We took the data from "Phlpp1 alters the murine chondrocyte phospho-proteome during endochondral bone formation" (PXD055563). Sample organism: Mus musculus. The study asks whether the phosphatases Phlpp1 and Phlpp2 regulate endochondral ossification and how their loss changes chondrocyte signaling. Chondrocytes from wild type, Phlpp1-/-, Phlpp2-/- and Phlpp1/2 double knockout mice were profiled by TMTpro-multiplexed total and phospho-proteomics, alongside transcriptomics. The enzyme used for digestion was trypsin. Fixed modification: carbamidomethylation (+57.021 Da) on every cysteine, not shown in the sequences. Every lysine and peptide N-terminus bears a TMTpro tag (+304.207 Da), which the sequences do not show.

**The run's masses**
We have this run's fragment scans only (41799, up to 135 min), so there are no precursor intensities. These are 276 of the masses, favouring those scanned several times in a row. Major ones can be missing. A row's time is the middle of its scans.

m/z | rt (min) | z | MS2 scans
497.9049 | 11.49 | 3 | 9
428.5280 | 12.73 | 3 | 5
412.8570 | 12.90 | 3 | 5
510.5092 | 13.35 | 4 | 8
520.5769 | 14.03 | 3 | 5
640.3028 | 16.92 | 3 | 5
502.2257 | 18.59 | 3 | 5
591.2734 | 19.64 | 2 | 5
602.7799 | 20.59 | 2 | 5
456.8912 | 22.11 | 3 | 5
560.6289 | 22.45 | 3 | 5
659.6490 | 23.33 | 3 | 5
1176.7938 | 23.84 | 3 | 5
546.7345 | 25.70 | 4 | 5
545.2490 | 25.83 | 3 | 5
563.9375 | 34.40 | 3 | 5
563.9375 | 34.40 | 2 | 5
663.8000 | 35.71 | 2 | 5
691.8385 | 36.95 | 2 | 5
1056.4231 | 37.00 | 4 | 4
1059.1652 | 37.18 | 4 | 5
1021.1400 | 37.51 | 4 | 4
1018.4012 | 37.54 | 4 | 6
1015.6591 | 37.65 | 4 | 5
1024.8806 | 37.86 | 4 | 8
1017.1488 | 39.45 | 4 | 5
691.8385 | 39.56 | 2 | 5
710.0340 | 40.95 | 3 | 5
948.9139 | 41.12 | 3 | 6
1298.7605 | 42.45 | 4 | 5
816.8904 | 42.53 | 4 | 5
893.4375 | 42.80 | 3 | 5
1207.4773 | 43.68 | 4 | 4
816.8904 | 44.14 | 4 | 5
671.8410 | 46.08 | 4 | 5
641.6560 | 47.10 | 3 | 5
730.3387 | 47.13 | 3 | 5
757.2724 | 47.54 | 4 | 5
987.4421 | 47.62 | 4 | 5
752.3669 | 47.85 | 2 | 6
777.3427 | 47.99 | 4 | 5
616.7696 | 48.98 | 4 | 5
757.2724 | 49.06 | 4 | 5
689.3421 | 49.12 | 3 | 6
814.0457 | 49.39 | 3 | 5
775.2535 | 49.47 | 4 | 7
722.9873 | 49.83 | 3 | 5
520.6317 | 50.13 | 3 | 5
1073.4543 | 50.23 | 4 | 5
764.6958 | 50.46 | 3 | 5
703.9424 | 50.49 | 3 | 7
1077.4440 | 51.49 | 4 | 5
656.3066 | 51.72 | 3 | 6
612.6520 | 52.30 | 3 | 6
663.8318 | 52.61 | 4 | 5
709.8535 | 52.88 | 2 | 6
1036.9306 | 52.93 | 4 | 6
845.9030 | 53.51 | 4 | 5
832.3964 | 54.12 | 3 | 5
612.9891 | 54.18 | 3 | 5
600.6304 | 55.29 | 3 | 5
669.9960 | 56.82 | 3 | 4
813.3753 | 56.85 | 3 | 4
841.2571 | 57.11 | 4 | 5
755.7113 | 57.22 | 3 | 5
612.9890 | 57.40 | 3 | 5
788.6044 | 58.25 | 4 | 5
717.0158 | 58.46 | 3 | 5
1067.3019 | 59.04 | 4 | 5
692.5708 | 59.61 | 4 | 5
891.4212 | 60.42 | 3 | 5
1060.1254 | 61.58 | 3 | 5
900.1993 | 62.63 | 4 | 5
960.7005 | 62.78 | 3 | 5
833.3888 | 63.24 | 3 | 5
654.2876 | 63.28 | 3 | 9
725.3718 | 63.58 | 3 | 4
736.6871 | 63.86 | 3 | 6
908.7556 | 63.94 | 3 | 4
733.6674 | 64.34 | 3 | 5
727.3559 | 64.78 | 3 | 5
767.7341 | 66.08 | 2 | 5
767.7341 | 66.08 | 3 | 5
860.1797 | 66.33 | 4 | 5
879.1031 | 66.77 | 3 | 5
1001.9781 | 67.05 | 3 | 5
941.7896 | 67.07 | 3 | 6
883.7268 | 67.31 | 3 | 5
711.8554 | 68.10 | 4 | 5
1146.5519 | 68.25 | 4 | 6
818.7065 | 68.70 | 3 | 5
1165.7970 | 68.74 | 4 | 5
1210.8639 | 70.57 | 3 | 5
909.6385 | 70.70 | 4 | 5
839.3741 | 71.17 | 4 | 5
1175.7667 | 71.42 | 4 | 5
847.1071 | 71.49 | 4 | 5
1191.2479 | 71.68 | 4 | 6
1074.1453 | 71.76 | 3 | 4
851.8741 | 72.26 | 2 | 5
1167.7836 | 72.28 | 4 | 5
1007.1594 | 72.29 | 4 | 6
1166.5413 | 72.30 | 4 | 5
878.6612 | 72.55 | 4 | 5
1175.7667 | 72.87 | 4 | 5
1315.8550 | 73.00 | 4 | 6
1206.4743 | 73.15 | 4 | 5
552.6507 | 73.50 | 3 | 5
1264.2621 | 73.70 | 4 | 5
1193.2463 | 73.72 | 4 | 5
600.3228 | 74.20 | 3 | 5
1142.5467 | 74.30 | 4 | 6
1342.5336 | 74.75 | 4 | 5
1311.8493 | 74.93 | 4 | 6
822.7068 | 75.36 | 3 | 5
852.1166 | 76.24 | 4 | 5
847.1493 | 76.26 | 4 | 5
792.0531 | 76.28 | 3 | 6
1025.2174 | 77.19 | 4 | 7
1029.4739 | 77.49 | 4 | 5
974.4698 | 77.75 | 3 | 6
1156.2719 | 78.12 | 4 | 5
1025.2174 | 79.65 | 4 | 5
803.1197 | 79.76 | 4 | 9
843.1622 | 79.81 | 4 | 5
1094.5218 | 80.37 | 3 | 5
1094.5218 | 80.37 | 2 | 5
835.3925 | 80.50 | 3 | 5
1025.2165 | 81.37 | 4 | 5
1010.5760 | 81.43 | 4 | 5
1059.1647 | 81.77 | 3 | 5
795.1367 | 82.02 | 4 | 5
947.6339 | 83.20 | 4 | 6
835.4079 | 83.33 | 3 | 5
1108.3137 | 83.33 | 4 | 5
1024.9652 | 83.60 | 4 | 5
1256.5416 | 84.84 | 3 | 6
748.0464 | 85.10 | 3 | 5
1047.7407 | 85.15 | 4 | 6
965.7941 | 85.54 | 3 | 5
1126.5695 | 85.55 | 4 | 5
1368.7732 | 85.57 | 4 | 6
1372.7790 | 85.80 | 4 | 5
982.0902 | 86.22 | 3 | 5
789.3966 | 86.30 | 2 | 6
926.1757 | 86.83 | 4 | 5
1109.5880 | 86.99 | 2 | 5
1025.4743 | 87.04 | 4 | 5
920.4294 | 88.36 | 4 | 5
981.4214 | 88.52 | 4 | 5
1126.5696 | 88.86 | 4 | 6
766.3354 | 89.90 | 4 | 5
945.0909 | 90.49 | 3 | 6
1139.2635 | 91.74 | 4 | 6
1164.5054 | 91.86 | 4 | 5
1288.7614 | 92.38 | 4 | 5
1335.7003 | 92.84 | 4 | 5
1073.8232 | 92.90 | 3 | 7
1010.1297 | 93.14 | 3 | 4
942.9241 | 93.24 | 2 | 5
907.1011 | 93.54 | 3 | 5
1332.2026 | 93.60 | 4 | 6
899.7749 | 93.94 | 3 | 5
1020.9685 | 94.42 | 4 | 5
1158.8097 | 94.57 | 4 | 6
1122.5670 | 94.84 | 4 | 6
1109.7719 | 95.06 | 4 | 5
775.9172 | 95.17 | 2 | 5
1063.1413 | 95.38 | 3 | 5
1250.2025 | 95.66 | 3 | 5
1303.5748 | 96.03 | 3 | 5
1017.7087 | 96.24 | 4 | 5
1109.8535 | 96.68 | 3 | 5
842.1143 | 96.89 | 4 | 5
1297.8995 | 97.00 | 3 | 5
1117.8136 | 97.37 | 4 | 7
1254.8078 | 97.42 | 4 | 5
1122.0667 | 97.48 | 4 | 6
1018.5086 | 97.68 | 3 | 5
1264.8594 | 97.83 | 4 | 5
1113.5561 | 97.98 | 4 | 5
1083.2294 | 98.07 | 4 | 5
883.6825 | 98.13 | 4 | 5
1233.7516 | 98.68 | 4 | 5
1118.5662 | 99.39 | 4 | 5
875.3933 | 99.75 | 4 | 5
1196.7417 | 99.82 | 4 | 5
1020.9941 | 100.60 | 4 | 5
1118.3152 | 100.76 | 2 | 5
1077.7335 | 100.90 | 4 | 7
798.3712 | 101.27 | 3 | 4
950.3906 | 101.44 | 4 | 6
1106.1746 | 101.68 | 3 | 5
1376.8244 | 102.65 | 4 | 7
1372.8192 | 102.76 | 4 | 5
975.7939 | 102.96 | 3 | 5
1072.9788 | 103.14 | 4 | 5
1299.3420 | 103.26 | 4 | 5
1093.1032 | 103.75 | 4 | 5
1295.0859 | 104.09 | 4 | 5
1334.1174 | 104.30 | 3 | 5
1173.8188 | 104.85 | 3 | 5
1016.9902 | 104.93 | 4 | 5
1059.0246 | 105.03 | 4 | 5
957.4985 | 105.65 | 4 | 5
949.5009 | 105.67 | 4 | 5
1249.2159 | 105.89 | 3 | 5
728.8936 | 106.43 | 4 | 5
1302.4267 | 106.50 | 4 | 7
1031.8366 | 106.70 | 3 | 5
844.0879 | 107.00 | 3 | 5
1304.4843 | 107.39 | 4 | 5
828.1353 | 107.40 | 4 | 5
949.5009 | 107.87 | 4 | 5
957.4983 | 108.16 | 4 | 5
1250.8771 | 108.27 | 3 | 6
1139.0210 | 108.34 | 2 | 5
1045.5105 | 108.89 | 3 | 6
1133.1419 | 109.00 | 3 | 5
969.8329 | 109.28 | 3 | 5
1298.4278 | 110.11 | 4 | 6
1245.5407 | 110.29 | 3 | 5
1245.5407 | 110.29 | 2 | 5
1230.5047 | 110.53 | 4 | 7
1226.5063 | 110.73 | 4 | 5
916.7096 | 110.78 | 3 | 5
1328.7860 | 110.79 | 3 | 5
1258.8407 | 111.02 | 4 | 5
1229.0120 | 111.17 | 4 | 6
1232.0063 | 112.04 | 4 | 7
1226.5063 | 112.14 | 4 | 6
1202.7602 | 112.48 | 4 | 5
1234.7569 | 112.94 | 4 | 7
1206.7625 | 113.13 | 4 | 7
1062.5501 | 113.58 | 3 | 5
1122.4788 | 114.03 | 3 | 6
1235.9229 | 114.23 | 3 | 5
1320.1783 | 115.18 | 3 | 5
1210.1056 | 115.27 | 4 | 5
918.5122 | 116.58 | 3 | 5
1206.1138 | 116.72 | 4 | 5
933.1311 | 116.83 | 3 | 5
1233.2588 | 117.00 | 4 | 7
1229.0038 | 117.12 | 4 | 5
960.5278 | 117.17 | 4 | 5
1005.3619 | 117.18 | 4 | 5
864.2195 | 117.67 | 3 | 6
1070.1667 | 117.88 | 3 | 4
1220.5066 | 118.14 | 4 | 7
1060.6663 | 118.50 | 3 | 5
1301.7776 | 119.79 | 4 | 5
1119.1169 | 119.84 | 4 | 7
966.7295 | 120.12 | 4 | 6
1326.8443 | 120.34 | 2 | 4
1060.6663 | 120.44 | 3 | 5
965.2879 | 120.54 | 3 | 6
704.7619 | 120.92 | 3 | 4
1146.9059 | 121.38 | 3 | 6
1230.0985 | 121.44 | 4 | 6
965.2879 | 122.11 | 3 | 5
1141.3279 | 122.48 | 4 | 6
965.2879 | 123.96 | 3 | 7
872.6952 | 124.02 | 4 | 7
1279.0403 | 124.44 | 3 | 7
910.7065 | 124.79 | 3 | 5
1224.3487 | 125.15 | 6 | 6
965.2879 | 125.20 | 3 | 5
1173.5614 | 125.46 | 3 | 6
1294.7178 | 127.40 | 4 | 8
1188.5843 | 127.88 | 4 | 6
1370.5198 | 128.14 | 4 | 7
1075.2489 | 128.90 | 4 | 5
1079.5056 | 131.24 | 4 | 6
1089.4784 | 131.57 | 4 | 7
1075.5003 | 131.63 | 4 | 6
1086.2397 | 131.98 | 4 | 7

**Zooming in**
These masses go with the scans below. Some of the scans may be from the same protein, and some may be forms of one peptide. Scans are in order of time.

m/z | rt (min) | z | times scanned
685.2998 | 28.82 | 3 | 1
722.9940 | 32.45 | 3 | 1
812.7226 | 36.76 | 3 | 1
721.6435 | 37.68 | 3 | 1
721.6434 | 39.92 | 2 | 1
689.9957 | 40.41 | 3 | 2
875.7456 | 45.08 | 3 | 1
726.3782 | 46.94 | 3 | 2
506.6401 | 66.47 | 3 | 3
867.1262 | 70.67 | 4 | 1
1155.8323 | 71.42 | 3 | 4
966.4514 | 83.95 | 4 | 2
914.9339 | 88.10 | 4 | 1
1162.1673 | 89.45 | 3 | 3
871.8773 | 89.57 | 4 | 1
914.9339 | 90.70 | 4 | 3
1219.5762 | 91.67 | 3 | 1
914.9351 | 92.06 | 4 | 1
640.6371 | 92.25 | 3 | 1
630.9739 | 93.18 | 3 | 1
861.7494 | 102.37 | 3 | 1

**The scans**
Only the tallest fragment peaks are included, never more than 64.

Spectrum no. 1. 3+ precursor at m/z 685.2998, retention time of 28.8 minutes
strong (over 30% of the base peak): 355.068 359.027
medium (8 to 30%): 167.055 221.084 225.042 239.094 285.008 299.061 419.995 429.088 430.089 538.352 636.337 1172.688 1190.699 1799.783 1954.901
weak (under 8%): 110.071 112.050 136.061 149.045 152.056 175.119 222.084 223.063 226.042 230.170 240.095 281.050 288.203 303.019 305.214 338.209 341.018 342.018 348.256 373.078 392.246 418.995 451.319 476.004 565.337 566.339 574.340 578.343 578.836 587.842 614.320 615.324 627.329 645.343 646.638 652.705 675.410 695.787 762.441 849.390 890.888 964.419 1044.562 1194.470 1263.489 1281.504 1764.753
Suggested sequence: SGSES[+79.9663]DDDDSHSK
Conf.: 55%
Also possible: SGS[+79.9663]ESDDDDSHSK, probability 35%
Same sequence; the site is what is uncertain.
Peak assignments for the first candidate: 110.071 Imm-H; 305.214 cleaved tag; 338.209 y3++; 392.246 b1+; 451.319 y1+; 538.352 y2+; 675.410 y3+; 762.441 y4+; 849.390 b6-H3PO4+; 964.419 b7-H3PO4+; 1194.470 b9-H3PO4+; 1281.504 b10-H3PO4+

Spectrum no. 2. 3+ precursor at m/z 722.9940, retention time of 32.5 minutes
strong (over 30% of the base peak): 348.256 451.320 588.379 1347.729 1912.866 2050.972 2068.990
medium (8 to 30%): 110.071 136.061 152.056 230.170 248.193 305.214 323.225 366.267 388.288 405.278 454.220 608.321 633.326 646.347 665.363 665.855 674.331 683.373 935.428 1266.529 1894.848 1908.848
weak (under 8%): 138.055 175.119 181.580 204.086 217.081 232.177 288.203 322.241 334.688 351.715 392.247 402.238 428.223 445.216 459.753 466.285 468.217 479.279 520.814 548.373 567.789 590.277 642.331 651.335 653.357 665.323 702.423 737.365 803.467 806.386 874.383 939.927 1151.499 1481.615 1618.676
Suggested sequence: SSEES[+79.9663]ESEDTNHK
Conf.: 99%
Also possible: none found
Peak assignments: 110.071 Imm-H; 305.214 cleaved tag; 351.715 y3++; 392.247 b1+; 402.238 y4++; 451.320 y1+; 459.753 y5++; 479.279 b2+; 567.789 y7++; 588.379 y2+; 608.321 b3+; 702.423 y3+; 737.365 b4+; 803.467 y4+; 806.386 b5-H3PO4+; 935.428 b6-H3PO4+; 1151.499 b8-H3PO4+; 1266.529 b9-H3PO4+; 1481.615 b11-H3PO4+; 1618.676 b12-H3PO4+

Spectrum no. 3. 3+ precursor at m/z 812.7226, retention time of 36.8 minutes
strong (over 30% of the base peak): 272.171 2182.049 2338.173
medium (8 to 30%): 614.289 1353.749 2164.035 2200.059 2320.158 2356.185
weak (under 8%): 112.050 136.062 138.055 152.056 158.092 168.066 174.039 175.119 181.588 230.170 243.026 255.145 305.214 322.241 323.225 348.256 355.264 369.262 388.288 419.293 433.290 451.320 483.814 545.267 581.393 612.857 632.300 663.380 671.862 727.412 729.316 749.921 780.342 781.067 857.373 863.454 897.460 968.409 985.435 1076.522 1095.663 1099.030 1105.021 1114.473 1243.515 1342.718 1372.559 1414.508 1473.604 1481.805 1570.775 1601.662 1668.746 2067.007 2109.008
Suggested sequence: KGATEEEQQDS[+79.9663]GSEPR
Conf.: 99%
Also possible: none found
Peak assignments: 158.092 y1-NH3+; 175.119 y1+; 255.145 y2-NH3+; 272.171 y2+; 305.214 cleaved tag; 369.262 b1++; 433.290 b3++; 483.814 b4++; 545.267 y5+; 612.857 b6++; 614.289 y6-H3PO4+; 729.316 y7-H3PO4+; 857.373 y8-H3PO4+; 897.460 b11-H3PO4++; 985.435 y9-H3PO4+; 1095.663 b5+; 1114.473 y10-H3PO4+; 1243.515 y11-H3PO4+; 1353.749 b7+; 1372.559 y12-H3PO4+; 1473.604 y13-H3PO4+; 1481.805 b8+; 1601.662 y15-H3PO4+; 2067.007 b14-H3PO4+

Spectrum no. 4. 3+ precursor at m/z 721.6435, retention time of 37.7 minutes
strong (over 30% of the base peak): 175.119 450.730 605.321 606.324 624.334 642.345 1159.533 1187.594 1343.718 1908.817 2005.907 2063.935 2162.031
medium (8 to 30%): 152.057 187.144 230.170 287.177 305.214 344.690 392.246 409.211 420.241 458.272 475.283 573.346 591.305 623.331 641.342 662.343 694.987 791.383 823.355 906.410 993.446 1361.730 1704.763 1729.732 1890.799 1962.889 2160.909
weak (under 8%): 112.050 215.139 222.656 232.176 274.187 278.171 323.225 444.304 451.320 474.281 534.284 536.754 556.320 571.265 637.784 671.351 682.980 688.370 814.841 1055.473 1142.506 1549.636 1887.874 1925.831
Suggested sequence: DNGAEDSGDT[+79.9663]EDELRR
Conf.: 99%
Also possible: none found
Peak assignments: 175.119 y1+; 222.656 y3++; 278.171 y4-H2O++; 287.177 y4++; 305.214 cleaved tag; 344.690 y5++; 392.246 a1+; 409.211 y6++; 420.241 b1+; 444.304 y3+; 450.730 y7-H3PO4++; 534.284 b2+; 536.754 y9-H3PO4++; 556.320 y4-NH3+; 573.346 y4+; 591.305 b3+; 637.784 y11-H3PO4++; 662.343 b4+; 671.351 y5-NH3+; 688.370 y5+; 791.383 b5+; 823.355 y15-H3PO4++; 906.410 b6+; 993.446 b7+; 1159.533 y10-H3PO4+

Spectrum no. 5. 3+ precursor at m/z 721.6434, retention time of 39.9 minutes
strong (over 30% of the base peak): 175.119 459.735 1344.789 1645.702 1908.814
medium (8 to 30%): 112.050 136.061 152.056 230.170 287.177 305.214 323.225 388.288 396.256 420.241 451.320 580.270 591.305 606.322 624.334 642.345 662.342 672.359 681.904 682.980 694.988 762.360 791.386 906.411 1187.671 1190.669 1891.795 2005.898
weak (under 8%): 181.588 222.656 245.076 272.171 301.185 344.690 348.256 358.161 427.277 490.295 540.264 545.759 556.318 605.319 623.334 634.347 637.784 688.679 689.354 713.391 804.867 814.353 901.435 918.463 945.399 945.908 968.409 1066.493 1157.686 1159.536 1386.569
Same precursor as scan 4, but 2 min later. A modification may sit on another residue here, which would move the fragments between the two sites. Recurring here: that scan's b3+, b4+, b5+, b6+, y1+, y3++, y4++ and y5++.
Suggested sequence: DNGAEDS[+79.9663]GDTEDELRR
Conf.: 99%
Also possible: none found
Peak assignments: 175.119 y1+; 222.656 y3++; 287.177 y4++; 305.214 cleaved tag; 344.690 y5++; 358.161 int(DEL); 420.241 b1+; 427.277 y3-NH3+; 459.735 y7++; 545.759 y9++; 556.318 y4-NH3+; 580.270 y10-H3PO4++; 591.305 b3+; 634.347 a4+; 637.784 y11-H3PO4++; 662.342 b4+; 791.386 b5+; 901.435 y7-NH3+; 906.411 b6+; 918.463 y7+; 945.908 b15-H3PO4++; 1159.536 y10-H3PO4+; 1645.702 y15-H3PO4+

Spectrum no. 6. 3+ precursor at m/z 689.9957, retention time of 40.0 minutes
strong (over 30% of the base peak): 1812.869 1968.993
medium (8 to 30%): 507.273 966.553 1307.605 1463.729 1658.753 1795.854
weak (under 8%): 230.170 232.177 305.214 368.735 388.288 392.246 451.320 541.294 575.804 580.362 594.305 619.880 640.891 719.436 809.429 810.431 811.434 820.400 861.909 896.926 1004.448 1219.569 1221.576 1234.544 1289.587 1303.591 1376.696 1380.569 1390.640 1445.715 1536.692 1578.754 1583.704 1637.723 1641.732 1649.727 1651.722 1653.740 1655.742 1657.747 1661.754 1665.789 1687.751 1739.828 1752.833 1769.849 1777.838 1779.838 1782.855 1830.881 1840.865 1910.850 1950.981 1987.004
Suggested sequence: SDSPES[+79.9663]DTEREK
Conf.: 99%
Also possible: none found
Peak assignments: 305.214 cleaved tag; 368.735 y3++; 392.246 b1+; 451.320 y1+; 507.273 b2+; 541.294 y6++; 575.804 y7-H3PO4++; 580.362 y2+; 594.305 b3+; 719.436 y3-NH3+; 820.400 b5+; 966.553 y5+; 1004.448 b7-H3PO4+; 1234.544 b9-H3PO4+; 1376.696 y9-H3PO4+; 1390.640 b10-H3PO4+; 1463.729 y10-H3PO4+; 1578.754 y11-H3PO4+

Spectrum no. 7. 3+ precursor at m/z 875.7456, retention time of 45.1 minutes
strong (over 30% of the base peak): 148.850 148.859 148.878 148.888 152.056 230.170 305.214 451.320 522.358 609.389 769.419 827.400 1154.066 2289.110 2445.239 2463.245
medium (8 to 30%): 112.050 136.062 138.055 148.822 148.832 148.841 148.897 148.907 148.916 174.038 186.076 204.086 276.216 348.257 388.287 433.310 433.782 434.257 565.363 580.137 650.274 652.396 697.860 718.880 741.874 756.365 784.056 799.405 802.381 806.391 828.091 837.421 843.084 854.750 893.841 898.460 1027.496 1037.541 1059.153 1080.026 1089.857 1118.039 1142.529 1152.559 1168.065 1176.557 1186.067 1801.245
Suggested sequence: EKTM[+15.9949]S[+79.9663]SDDEECSAK
Conf.: 50%
Also possible: EKTM[+15.9949]SS[+79.9663]DDEECSAK, probability 30%; EKT[+79.9663]M[+15.9949]SSDDEECSAK, probability 15%
Same sequence; the site is what is uncertain.
Peak assignments for the first candidate: 305.214 cleaved tag; 433.310 y1-H2O+; 433.782 b2++; 434.257 b1+; 451.320 y1+; 522.358 y2+; 609.389 y3+; 769.419 y4+; 843.084 precursor-H3PO4+++; 898.460 y5+; 1027.496 y6+; 1142.529 y7+

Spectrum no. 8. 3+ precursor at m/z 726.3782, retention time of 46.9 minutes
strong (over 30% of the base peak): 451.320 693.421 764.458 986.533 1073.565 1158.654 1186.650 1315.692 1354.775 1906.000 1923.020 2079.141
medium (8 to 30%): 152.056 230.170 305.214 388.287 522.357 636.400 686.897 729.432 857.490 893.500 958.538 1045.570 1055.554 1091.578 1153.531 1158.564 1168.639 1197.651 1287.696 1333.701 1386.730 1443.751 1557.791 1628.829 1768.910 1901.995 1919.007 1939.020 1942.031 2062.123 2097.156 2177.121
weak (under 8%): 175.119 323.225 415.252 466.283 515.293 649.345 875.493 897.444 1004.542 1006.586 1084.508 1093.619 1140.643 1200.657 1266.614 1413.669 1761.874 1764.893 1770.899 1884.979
Suggested sequence: RAAGS[+79.9663]QESLEAGNAK
Conf.: 99%
Also possible: none found
Peak assignments: 305.214 cleaved tag; 451.320 y1+; 522.357 y2+; 636.400 y3+; 693.421 y4+; 729.432 b5-H3PO4+; 764.458 y5+; 857.490 b6-H3PO4+; 875.493 y6-H2O+; 893.500 y6+; 986.533 b7-H3PO4+; 1006.586 y7+; 1073.565 b8-H3PO4+; 1084.508 b7+; 1093.619 y8+; 1153.531 b8-H2O+; 1186.650 b9-H3PO4+; 1266.614 b9-H2O+; 1315.692 b10-H3PO4+; 1333.701 y10-NH3+; 1386.730 b11-H3PO4+; 1413.669 b10+; 1443.751 b12-H3PO4+; 1557.791 b13-H3PO4+; 1628.829 b14-H3PO4+; 2177.121 precursor+

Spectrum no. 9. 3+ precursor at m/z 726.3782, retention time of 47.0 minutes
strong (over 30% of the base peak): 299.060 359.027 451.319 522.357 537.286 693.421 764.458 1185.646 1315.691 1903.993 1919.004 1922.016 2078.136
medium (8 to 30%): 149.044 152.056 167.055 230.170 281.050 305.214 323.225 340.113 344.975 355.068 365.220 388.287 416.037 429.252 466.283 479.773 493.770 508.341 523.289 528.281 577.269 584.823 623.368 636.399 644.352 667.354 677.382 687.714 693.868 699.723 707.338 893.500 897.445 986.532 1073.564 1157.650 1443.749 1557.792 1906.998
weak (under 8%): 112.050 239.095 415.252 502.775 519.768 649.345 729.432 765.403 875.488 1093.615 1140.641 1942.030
The same precursor as scan 8 and at about the same time. Recurring here: that scan's y1+, y2+, y3+, y4+, y5+, y6+ and y8+.
Suggested sequence: RAAGS[+79.9663]QESLEAGNAK
Conf.: 99%
Also possible: none found
Peak assignments: 305.214 cleaved tag; 365.220 b5-H3PO4++; 429.252 b6-H3PO4++; 451.319 y1+; 493.770 b7-H3PO4++; 522.357 y2+; 537.286 b8-H3PO4++; 577.269 b8-H2O++; 636.399 y3+; 667.354 y10-NH3++; 693.421 y4+; 693.868 b11-H3PO4++; 707.338 b10++; 729.432 b5-H3PO4+; 764.458 y5+; 875.488 y6-H2O+; 893.500 y6+; 986.532 b7-H3PO4+; 1073.564 b8-H3PO4+; 1093.615 y8+; 1315.691 b10-H3PO4+; 1443.749 b12-H3PO4+; 1557.792 b13-H3PO4+

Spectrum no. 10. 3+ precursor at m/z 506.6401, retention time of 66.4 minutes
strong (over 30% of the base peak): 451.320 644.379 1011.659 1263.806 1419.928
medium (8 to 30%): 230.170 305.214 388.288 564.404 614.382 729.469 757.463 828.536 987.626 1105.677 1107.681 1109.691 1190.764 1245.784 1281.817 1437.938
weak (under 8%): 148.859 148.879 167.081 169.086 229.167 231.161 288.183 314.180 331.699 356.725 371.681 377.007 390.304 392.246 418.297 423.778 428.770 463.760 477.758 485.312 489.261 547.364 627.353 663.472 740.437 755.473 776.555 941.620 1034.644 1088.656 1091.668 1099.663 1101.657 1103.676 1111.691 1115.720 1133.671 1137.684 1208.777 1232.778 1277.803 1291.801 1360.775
Suggested sequence: RNS[+79.9663]LVLK
Conf.: 99%
Also possible: none found
Peak assignments: 231.161 b1++; 288.183 b2++; 305.214 cleaved tag; 371.681 b3++; 428.770 b5-H3PO4++; 451.320 y1+; 477.758 b5++; 485.312 b6-H3PO4++; 547.364 a2+; 564.404 y2+; 644.379 b3-H3PO4+; 663.472 y3+; 757.463 b4-H3PO4+; 776.555 y4+

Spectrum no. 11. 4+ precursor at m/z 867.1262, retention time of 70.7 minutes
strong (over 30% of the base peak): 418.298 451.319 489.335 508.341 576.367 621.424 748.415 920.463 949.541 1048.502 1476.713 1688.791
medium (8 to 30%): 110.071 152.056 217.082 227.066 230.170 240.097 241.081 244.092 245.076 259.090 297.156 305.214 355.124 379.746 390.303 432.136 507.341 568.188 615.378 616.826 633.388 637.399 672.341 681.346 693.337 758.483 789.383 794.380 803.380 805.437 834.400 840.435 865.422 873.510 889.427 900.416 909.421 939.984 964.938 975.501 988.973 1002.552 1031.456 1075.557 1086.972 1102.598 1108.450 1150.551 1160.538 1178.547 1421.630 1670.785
Suggested sequence: LASGDGDEEQDEET[+79.9663]EDEETEDHLGK
Conf.: 90%
Also possible: LASGDGDEEQDEETEDEET[+79.9663]EDHLGK, probability 5%
Same sequence; the site is what is uncertain.
Peak assignments for the first candidate: 110.071 Imm-H; 217.082 int(DE-CO); 227.066 int(DE-H2O); 244.092 int(QD); 245.076 int(DE); 305.214 cleaved tag; 379.746 y4++; 390.303 a1+; 418.298 b1+; 451.319 y1+; 489.335 b2+; 508.341 y2+; 576.367 b3+; 615.378 b4-H2O+; 616.826 y8++; 621.424 y3+; 633.388 b4+; 672.341 y9-H2O++; 681.346 y9++; 748.415 b5+; 758.483 y4+; 794.380 y11-H2O++; 803.380 y11++; 805.437 b6+; 873.510 y5+; 909.421 y13-H3PO4++; 920.463 b7+; 1002.552 y6+; 1031.456 y15-H3PO4++; 1150.551 a9+; 1160.538 b9-H2O+; 1178.547 b9+; 1421.630 b11+; 1476.713 y10+; 1688.791 y12-H3PO4+

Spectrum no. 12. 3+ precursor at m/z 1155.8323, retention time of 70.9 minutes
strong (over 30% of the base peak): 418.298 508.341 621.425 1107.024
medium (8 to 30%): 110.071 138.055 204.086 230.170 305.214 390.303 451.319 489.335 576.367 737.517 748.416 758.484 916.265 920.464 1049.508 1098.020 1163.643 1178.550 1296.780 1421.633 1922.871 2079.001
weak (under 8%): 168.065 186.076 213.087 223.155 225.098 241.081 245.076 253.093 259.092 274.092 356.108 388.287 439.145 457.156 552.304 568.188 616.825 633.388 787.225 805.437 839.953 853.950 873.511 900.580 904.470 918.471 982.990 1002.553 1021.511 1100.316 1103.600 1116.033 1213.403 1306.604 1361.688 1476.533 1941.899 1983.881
The same neutral mass as scan 11, at another charge and at about the same time. Shared peaks include that scan's b11+, y1+, y2+, y3+, y4+, y5+, y6+ and y8++.
Suggested sequence: LASGDGDEEQDEET[+79.9663]EDEETEDHLGK
Conf.: 99%
Also possible: none found
Peak assignments: 110.071 Imm-H; 225.098 int(DH-CO); 241.081 int(EE-H2O); 245.076 int(DE); 253.093 int(DH); 259.092 int(EE); 305.214 cleaved tag; 390.303 a1+; 418.298 b1+; 451.319 y1+; 489.335 b2+; 508.341 y2+; 552.304 y7++; 576.367 b3+; 616.825 y8++; 621.425 y3+; 633.388 b4+; 748.416 b5+; 758.484 y4+; 805.437 b6+; 873.511 y5+; 920.464 b7+; 1002.553 y6+; 1021.511 a8+; 1049.508 b8+; 1103.600 y7+; 1178.550 b9+; 1306.604 b10+; 1361.688 y9+; 1421.633 b11+

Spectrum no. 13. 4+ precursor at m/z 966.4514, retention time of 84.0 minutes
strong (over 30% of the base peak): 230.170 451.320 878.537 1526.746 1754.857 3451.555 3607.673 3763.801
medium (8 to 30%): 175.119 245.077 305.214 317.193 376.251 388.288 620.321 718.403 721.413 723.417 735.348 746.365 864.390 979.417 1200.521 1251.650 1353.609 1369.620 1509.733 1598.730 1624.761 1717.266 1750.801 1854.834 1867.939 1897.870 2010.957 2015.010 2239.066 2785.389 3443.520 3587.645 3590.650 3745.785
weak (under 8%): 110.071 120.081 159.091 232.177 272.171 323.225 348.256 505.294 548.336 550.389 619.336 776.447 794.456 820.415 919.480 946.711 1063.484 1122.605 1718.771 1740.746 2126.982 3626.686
Suggested sequence: no confident match

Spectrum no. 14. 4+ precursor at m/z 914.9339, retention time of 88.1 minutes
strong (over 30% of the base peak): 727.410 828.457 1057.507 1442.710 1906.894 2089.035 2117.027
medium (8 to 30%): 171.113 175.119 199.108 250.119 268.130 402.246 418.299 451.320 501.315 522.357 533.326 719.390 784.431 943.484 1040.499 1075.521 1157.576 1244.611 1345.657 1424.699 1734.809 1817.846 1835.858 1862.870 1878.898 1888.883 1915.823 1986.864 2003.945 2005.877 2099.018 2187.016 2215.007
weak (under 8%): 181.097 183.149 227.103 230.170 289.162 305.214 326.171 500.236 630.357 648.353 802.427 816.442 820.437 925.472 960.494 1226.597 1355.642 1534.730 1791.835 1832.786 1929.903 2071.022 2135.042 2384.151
Suggested sequence: LDGETAS[+79.9663]DSESRAETAPLPTSVDDTPEVLNR
Conf.: 60%
Also possible: LDGETASDS[+79.9663]ESRAETAPLPTSVDDTPEVLNR, probability 20%; LDGETASDSES[+79.9663]RAETAPLPTSVDDTPEVLNR, probability 15%
Same sequence; the site is what is uncertain.
Peak assignments for the first candidate: 171.113 int(PT-CO); 175.119 y1+; 181.097 int(PT-H2O); 199.108 int(PT); 227.103 int(PE); 289.162 y2+; 305.214 cleaved tag; 326.171 int(PEV); 402.246 y3+; 418.299 b1+; 500.236 int(PTSVD); 501.315 y4+; 533.326 b2+; 630.357 y5+; 719.390 b4+; 727.410 y6+; 802.427 b5-H2O+; 820.437 b5+; 828.457 y7+; 925.472 y8-H2O+; 943.484 y8+; 960.494 b7-H3PO4+; 1040.499 y9-H2O+; 1075.521 b8-H3PO4+; 1157.576 y10+; 1226.597 y11-H2O+; 1244.611 y11+; 1345.657 y12+; 1424.699 y13-H2O+; 1442.710 y13+; 1534.730 b12-H3PO4+; 1734.809 b14-H3PO4+; 1832.786 b14+; 1835.858 b15-H3PO4+; 1906.894 b16-H3PO4+; 1915.823 b15-H2O+; 1986.864 b16-H2O+; 2003.945 b17-H3PO4+; 2117.027 b18-H3PO4+; 2187.016 a18+; 2215.007 b18+

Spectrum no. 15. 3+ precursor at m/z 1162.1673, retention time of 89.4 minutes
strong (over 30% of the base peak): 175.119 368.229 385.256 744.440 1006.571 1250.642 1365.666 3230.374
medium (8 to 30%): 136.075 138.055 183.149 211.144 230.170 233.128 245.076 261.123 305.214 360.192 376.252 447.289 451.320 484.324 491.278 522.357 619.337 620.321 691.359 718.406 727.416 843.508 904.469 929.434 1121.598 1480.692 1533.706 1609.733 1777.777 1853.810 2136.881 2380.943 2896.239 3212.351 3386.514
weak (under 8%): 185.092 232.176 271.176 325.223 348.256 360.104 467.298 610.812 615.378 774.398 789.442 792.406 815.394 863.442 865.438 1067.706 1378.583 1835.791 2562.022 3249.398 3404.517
Suggested sequence: ADEATAGGSRS[+79.9663]EDEDEDDEDYVPYVPLR
Conf.: 90%
Also possible: ADEATAGGS[+79.9663]RSEDEDEDDEDYVPYVPLR, probability 10%
Same sequence; the site is what is uncertain.
Peak assignments for the first candidate: 136.075 Imm-Y; 175.119 y1+; 183.149 int(PL-CO); 211.144 int(PL); 233.128 int(PY-CO); 245.076 int(DE); 261.123 int(PY); 271.176 y2-NH3+; 305.214 cleaved tag; 348.256 a1+; 360.104 int(DED); 360.192 int(YVP); 368.229 y3-NH3+; 376.252 b1+; 385.256 y3+; 467.298 y4-NH3+; 484.324 y4+; 491.278 b2+; 610.812 b10++; 620.321 b3+; 691.359 b4+; 727.416 y6-NH3+; 744.440 y6+; 774.398 b5-H2O+; 792.406 b5+; 843.508 y7+; 863.442 b6+; 1006.571 y8+; 1121.598 y9+; 1250.642 y10+; 1365.666 y11+; 1480.692 y12+; 1533.706 b13-H3PO4+; 1609.733 y13+; 1777.777 b15-H3PO4+; 1835.791 y15-H2O+; 1853.810 y15+; 2136.881 b18-H3PO4+; 2380.943 b20-H3PO4+; 2896.239 y26-H3PO4+

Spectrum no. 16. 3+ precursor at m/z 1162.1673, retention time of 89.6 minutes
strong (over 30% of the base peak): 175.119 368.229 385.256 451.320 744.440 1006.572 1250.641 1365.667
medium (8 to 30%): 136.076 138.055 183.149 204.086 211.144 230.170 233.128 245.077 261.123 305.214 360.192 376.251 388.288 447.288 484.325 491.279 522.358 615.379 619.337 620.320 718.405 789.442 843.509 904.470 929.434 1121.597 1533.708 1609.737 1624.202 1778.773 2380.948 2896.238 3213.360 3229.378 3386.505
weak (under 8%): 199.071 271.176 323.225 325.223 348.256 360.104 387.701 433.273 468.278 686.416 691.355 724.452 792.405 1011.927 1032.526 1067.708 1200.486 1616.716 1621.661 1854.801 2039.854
Suggested sequence: ADEATAGGS[+79.9663]RSEDEDEDDEDYVPYVPLR
Conf.: 45%
Also possible: ADEATAGGSRS[+79.9663]EDEDEDDEDYVPYVPLR, probability 35%; ADEAT[+79.9663]AGGSRSEDEDEDDEDYVPYVPLR, probability 20%
Same sequence; the site is what is uncertain.
Peak assignments for the first candidate: 136.076 Imm-Y; 175.119 y1+; 183.149 int(PL-CO); 211.144 int(PL); 233.128 int(PY-CO); 245.077 int(DE); 261.123 int(PY); 271.176 y2-NH3+; 305.214 cleaved tag; 348.256 a1+; 360.104 int(DED); 360.192 int(YVP); 368.229 y3-NH3+; 376.251 b1+; 385.256 y3+; 484.325 y4+; 491.279 b2+; 620.320 b3+; 691.355 b4+; 744.440 y6+; 792.405 b5+; 843.509 y7+; 1006.572 y8+; 1121.597 y9+; 1250.641 y10+; 1365.667 y11+; 1533.708 b13-H3PO4+; 1609.737 y13+; 2380.948 b20-H3PO4+; 2896.238 y26-H3PO4+

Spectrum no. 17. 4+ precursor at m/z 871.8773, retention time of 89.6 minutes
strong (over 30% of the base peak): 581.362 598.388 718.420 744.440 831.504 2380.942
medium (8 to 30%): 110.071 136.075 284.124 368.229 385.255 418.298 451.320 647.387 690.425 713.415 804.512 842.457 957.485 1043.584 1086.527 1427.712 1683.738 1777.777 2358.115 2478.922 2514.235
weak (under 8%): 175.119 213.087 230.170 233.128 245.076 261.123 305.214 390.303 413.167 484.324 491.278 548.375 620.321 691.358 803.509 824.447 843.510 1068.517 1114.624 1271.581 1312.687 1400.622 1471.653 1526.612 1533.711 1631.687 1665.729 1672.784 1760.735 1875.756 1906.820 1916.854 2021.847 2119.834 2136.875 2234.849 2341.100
Same neutral mass as scan 15, in a different charge state and at about the same time. A modification may sit on another residue here, which would move the fragments between the two sites. Recurring here: that scan's b2+, b3+, b4+, y1+, y3+, y4+, y6+ and y7+.
Suggested sequence: ADEAT[+79.9663]AGGSRSEDEDEDDEDYVPYVPLR
Conf.: 75%
Also possible: ADEATAGGS[+79.9663]RSEDEDEDDEDYVPYVPLR, probability 15%; ADEATAGGSRS[+79.9663]EDEDEDDEDYVPYVPLR, probability 10%
Same sequence; the site is what is uncertain.
Peak assignments for the first candidate: 136.075 Imm-Y; 175.119 y1+; 305.214 cleaved tag; 368.229 y3-NH3+; 385.255 y3+; 484.324 y4+; 491.278 b2+; 620.321 b3+; 647.387 y5+; 691.358 b4+; 744.440 y6+; 843.510 y7+; 1533.711 b13-H3PO4+; 1631.687 b13+; 1760.735 b14+; 1777.777 b15-H3PO4+; 1875.756 b15+; 1906.820 b16-H3PO4+; 2021.847 b17-H3PO4+; 2119.834 b17+; 2136.875 b18-H3PO4+; 2234.849 b18+; 2380.942 b20-H3PO4+; 2478.922 b20+

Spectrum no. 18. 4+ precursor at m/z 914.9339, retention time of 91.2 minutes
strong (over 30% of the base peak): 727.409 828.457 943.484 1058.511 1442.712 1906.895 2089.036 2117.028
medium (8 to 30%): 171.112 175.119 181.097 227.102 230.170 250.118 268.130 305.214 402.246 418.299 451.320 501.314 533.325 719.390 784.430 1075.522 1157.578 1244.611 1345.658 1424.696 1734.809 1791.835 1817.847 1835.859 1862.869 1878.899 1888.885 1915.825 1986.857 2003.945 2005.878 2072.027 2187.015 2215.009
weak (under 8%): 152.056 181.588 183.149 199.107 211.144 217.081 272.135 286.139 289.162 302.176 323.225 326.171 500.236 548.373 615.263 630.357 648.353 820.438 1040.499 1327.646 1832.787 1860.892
Suggested sequence: LDGETAS[+79.9663]DSESRAETAPLPTSVDDTPEVLNR
Conf.: 55%
Also possible: LDGETASDS[+79.9663]ESRAETAPLPTSVDDTPEVLNR, probability 20%; LDGETASDSES[+79.9663]RAETAPLPTSVDDTPEVLNR, probability 15%; LDGET[+79.9663]ASDSESRAETAPLPTSVDDTPEVLNR, probability 5%
Same sequence; the site is what is uncertain.
Peak assignments for the first candidate: 171.112 int(PT-CO); 175.119 y1+; 181.097 int(PT-H2O); 183.149 int(PL-CO); 199.107 int(PT); 211.144 int(PL); 217.081 int(SE); 227.102 int(PE); 268.130 int(PTS-H2O); 272.135 y2-NH3+; 286.139 int(PTS); 289.162 y2+; 305.214 cleaved tag; 326.171 int(PEV); 402.246 y3+; 418.299 b1+; 500.236 int(PTSVD); 501.314 y4+; 533.325 b2+; 615.263 int(PTSVDD); 630.357 y5+; 719.390 b4+; 727.409 y6+; 820.438 b5+; 828.457 y7+; 943.484 y8+; 1040.499 y9-H2O+; 1058.511 y9+; 1075.522 b8-H3PO4+; 1157.578 y10+; 1244.611 y11+; 1327.646 y12-H2O+; 1345.658 y12+; 1424.696 y13-H2O+; 1442.712 y13+; 1734.809 b14-H3PO4+; 1832.787 b14+; 1835.859 b15-H3PO4+; 1906.895 b16-H3PO4+; 1915.825 b15-H2O+; 1986.857 b16-H2O+; 2003.945 b17-H3PO4+; 2117.028 b18-H3PO4+; 2187.015 a18+; 2215.009 b18+

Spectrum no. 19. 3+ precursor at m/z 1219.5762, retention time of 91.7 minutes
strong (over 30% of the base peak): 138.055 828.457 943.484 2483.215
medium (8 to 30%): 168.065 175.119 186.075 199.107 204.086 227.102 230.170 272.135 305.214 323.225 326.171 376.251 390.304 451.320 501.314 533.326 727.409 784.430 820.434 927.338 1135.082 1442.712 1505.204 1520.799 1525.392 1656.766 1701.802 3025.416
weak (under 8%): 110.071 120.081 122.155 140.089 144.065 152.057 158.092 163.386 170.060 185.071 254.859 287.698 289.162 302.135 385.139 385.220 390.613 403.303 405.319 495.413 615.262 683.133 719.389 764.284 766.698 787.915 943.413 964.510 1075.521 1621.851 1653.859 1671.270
Suggested sequence: LDGETAS[+79.9663]DSESRAETAPLPTSVDDTPEVLNR
Conf.: 55%
Also possible: LDGETASDS[+79.9663]ESRAETAPLPTSVDDTPEVLNR, probability 15%; LDGETASDSES[+79.9663]RAETAPLPTSVDDTPEVLNR, probability 10%; LDGETASDSESRAET[+79.9663]APLPTSVDDTPEVLNR, probability 5%
Same sequence; the site is what is uncertain.
Peak assignments for the first candidate: 158.092 y1-NH3+; 175.119 y1+; 199.107 int(PT); 227.102 int(PE); 272.135 y2-NH3+; 289.162 y2+; 302.135 int(ETA); 305.214 cleaved tag; 326.171 int(PEV); 385.220 y3-NH3+; 390.304 a1+; 501.314 y4+; 533.326 b2+; 615.262 int(PTSVDD); 719.389 b4+; 727.409 y6+; 820.434 b5+; 828.457 y7+; 943.484 y8+; 1075.521 b8-H3PO4+; 1442.712 y13+

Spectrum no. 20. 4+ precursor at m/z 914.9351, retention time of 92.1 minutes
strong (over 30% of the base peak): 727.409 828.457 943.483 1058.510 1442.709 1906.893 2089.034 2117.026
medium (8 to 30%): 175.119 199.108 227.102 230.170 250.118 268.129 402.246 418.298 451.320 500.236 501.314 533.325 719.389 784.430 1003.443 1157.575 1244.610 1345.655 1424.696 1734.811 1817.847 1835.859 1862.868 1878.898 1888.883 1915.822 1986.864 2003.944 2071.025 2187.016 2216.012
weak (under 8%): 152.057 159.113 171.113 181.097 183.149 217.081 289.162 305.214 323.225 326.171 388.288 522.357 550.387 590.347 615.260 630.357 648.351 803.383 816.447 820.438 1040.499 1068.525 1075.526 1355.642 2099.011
Suggested sequence: LDGETAS[+79.9663]DSESRAETAPLPTSVDDTPEVLNR
Conf.: 60%
Also possible: LDGETASDS[+79.9663]ESRAETAPLPTSVDDTPEVLNR, probability 20%; LDGETASDSES[+79.9663]RAETAPLPTSVDDTPEVLNR, probability 15%; LDGET[+79.9663]ASDSESRAETAPLPTSVDDTPEVLNR, probability 5%
Same sequence; the site is what is uncertain.
Peak assignments for the first candidate: 171.113 int(PT-CO); 175.119 y1+; 181.097 int(PT-H2O); 199.108 int(PT); 217.081 int(SE); 227.102 int(PE); 289.162 y2+; 305.214 cleaved tag; 326.171 int(PEV); 402.246 y3+; 418.298 b1+; 500.236 int(PTSVD); 501.314 y4+; 533.325 b2+; 590.347 b3+; 615.260 int(PTSVDD); 630.357 y5+; 719.389 b4+; 727.409 y6+; 803.383 b13-H3PO4++; 820.438 b5+; 828.457 y7+; 943.483 y8+; 1040.499 y9-H2O+; 1058.510 y9+; 1075.526 b8-H3PO4+; 1157.575 y10+; 1244.610 y11+; 1345.655 y12+; 1424.696 y13-H2O+; 1442.709 y13+; 1734.811 b14-H3PO4+; 1835.859 b15-H3PO4+; 1906.893 b16-H3PO4+; 1915.822 b15-H2O+; 1986.864 b16-H2O+; 2003.944 b17-H3PO4+; 2117.026 b18-H3PO4+

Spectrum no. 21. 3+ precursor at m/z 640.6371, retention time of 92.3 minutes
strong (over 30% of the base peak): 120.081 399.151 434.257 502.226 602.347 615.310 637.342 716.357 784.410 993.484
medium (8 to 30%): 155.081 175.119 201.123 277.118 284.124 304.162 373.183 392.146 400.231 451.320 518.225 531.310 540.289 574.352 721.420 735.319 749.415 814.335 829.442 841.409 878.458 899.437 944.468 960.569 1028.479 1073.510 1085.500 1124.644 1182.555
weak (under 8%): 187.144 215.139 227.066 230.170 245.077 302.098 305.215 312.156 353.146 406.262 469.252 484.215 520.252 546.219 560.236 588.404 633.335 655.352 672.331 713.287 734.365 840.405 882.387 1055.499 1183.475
Suggested sequence: EPAFEDITLES[+79.9663]ER
Conf.: 99%
Also possible: none found
Peak assignments: 120.081 Imm-F; 175.119 y1+; 187.144 int(IT-CO); 215.139 int(IT); 227.066 int(ED-H2O); 245.077 int(ED); 277.118 int(FE); 304.162 y2+; 305.215 cleaved tag; 373.183 y3-H3PO4+; 392.146 int(FED); 406.262 a1+; 434.257 b1+; 502.226 y4-H3PO4+; 531.310 b2+; 560.236 int(PAFED); 574.352 a3+; 602.347 b3+; 615.310 y5-H3PO4+; 713.287 y5+; 716.357 y6-H3PO4+; 721.420 a4+; 735.319 y12-NH3++; 749.415 b4+; 814.335 y6+; 829.442 y7-H3PO4+; 878.458 b5+; 944.468 y8-H3PO4+; 993.484 b6+; 1073.510 y9-H3PO4+

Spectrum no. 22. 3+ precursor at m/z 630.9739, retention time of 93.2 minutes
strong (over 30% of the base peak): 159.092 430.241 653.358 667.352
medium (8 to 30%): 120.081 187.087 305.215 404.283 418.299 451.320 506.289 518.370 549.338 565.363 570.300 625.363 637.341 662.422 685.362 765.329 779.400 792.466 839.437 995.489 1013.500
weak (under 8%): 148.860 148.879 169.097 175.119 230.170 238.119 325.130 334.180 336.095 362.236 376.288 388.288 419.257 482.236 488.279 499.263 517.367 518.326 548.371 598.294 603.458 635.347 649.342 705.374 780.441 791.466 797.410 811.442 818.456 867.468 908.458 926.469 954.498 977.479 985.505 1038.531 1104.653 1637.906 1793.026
Suggested sequence: GGSFWSSIPAS[+79.9663]PASR
Conf.: 99%
Also possible: none found
Peak assignments: 120.081 Imm-F; 159.092 Imm-W; 169.097 int(PA); 175.119 y1+; 305.215 cleaved tag; 334.180 y7-H3PO4++; 336.095 int(PAS[+79.9663]); 362.236 b1+; 419.257 b2+; 430.241 y4+; 488.279 b3-H2O+; 499.263 y5-H3PO4+; 506.289 b3+; 570.300 y6-H3PO4+; 625.363 a4+; 635.347 b4-H2O+; 653.358 b4+; 667.352 y7-H3PO4+; 765.329 y7+; 780.441 y8-H3PO4+; 811.442 a5+; 839.437 b5+; 867.468 y9-H3PO4+; 908.458 b6-H2O+; 926.469 b6+; 954.498 y10-H3PO4+; 985.505 a7+; 995.489 b7-H2O+; 1013.500 b7+

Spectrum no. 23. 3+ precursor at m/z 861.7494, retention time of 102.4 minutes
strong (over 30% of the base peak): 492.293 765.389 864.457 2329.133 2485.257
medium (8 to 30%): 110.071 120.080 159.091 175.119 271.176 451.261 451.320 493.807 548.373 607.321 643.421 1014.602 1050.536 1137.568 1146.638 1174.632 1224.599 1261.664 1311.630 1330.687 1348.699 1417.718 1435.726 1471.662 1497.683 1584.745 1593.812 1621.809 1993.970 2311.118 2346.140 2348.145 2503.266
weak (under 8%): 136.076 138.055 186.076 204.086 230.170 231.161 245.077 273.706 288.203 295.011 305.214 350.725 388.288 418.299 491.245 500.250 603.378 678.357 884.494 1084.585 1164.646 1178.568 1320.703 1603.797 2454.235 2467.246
Suggested sequence: RLS[+79.9663]GSNLCSSSWVSADGFLR
Conf.: 90%
Also possible: RLSGS[+79.9663]NLCSSSWVSADGFLR, probability 5%
Same sequence; the site is what is uncertain.
Peak assignments for the first candidate: 120.080 Imm-F; 159.091 Imm-W; 175.119 y1+; 231.161 b1++; 271.176 y2-NH3+; 288.203 y2+; 305.214 cleaved tag; 350.725 b4-H3PO4++; 451.261 b6-H3PO4++; 491.245 b6-H2O++; 492.293 y4+; 500.250 b6++; 607.321 y5+; 643.421 b3-H3PO4+; 678.357 y6+; 765.389 y7+; 864.457 y8+; 1014.602 b7-H3PO4+; 1050.536 y9+; 1137.568 y10+; 1174.632 b8-H3PO4+; 1224.599 y11+; 1261.664 b9-H3PO4+; 1311.630 y12+; 1348.699 b10-H3PO4+; 1435.726 b11-H3PO4+; 1471.662 y13+; 1584.745 y14+; 1621.809 b12-H3PO4+; 1993.970 b16-H3PO4+

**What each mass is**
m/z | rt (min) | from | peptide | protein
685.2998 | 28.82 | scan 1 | SGSES[+79.9663]DDDDSHSK (site uncertain) | Prpf40a
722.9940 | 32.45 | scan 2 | SSEES[+79.9663]ESEDTNHK | Ddx10
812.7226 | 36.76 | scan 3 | KGATEEEQQDS[+79.9663]GSEPR | Ddx41
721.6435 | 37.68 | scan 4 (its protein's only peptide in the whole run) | DNGAEDSGDT[+79.9663]EDELRR | Xrcc1 (rests on one peptide)
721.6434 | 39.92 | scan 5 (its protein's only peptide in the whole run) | DNGAEDS[+79.9663]GDTEDELRR | Xrcc1 (rests on one peptide)
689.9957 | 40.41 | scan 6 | SDSPES[+79.9663]DTEREK | Prpf40a
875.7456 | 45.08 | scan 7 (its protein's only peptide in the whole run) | EKTM[+15.9949]S[+79.9663]SDDEECSAK (site uncertain) | Ints10 (rests on one peptide)
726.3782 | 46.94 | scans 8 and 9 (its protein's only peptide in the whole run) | RAAGS[+79.9663]QESLEAGNAK | Pds5a (rests on one peptide)
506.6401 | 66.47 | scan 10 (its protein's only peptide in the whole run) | RNS[+79.9663]LVLK | Mtmr10 (rests on one peptide)
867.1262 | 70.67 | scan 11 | LASGDGDEEQDEET[+79.9663]EDEETEDHLGK (site uncertain) | Ddx10
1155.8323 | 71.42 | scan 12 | LASGDGDEEQDEET[+79.9663]EDEETEDHLGK | Ddx10
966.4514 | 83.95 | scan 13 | unlabelled | -
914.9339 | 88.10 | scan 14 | LDGETAS[+79.9663]DSESRAETAPLPTSVDDTPEVLNR (site uncertain) | Cds2
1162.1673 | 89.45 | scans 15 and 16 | ADEATAGGSRS[+79.9663]EDEDEDDEDYVPYVPLR (site uncertain) | Ddx41
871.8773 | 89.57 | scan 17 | ADEAT[+79.9663]AGGSRSEDEDEDDEDYVPYVPLR (site uncertain) | Ddx41
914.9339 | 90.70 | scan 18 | LDGETAS[+79.9663]DSESRAETAPLPTSVDDTPEVLNR (site uncertain) | Cds2
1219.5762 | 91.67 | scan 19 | LDGETAS[+79.9663]DSESRAETAPLPTSVDDTPEVLNR (site uncertain) | Cds2
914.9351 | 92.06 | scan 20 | LDGETAS[+79.9663]DSESRAETAPLPTSVDDTPEVLNR (site uncertain) | Cds2
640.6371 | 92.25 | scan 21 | EPAFEDITLES[+79.9663]ER | Prpf40a
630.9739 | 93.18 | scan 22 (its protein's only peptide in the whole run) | GGSFWSSIPAS[+79.9663]PASR | Trio (rests on one peptide)
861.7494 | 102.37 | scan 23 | RLS[+79.9663]GSNLCSSSWVSADGFLR (site uncertain) | Prpf40a

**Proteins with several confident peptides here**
- Scans 1, 6, 21 and 23: 4 peptides of Pre-mRNA-processing factor 40 homolog A (Prpf40a, Q9R1C7). These scans cover residues 32-51, 773-785, 826-838 and 879-890 of its 953 residues.
- Scans 2, 11 and 12: 2 peptides of Probable ATP-dependent RNA helicase DDX10 (Ddx10, Q80Y44). These scans cover residues 574-598 and 803-815 of its 875 residues.
- Scans 3, 15, 16 and 17: 2 peptides of Probable ATP-dependent RNA helicase DDX41 (Ddx41, Q91VN6). These scans cover residues 13-40 and 56-71 of its 622 residues.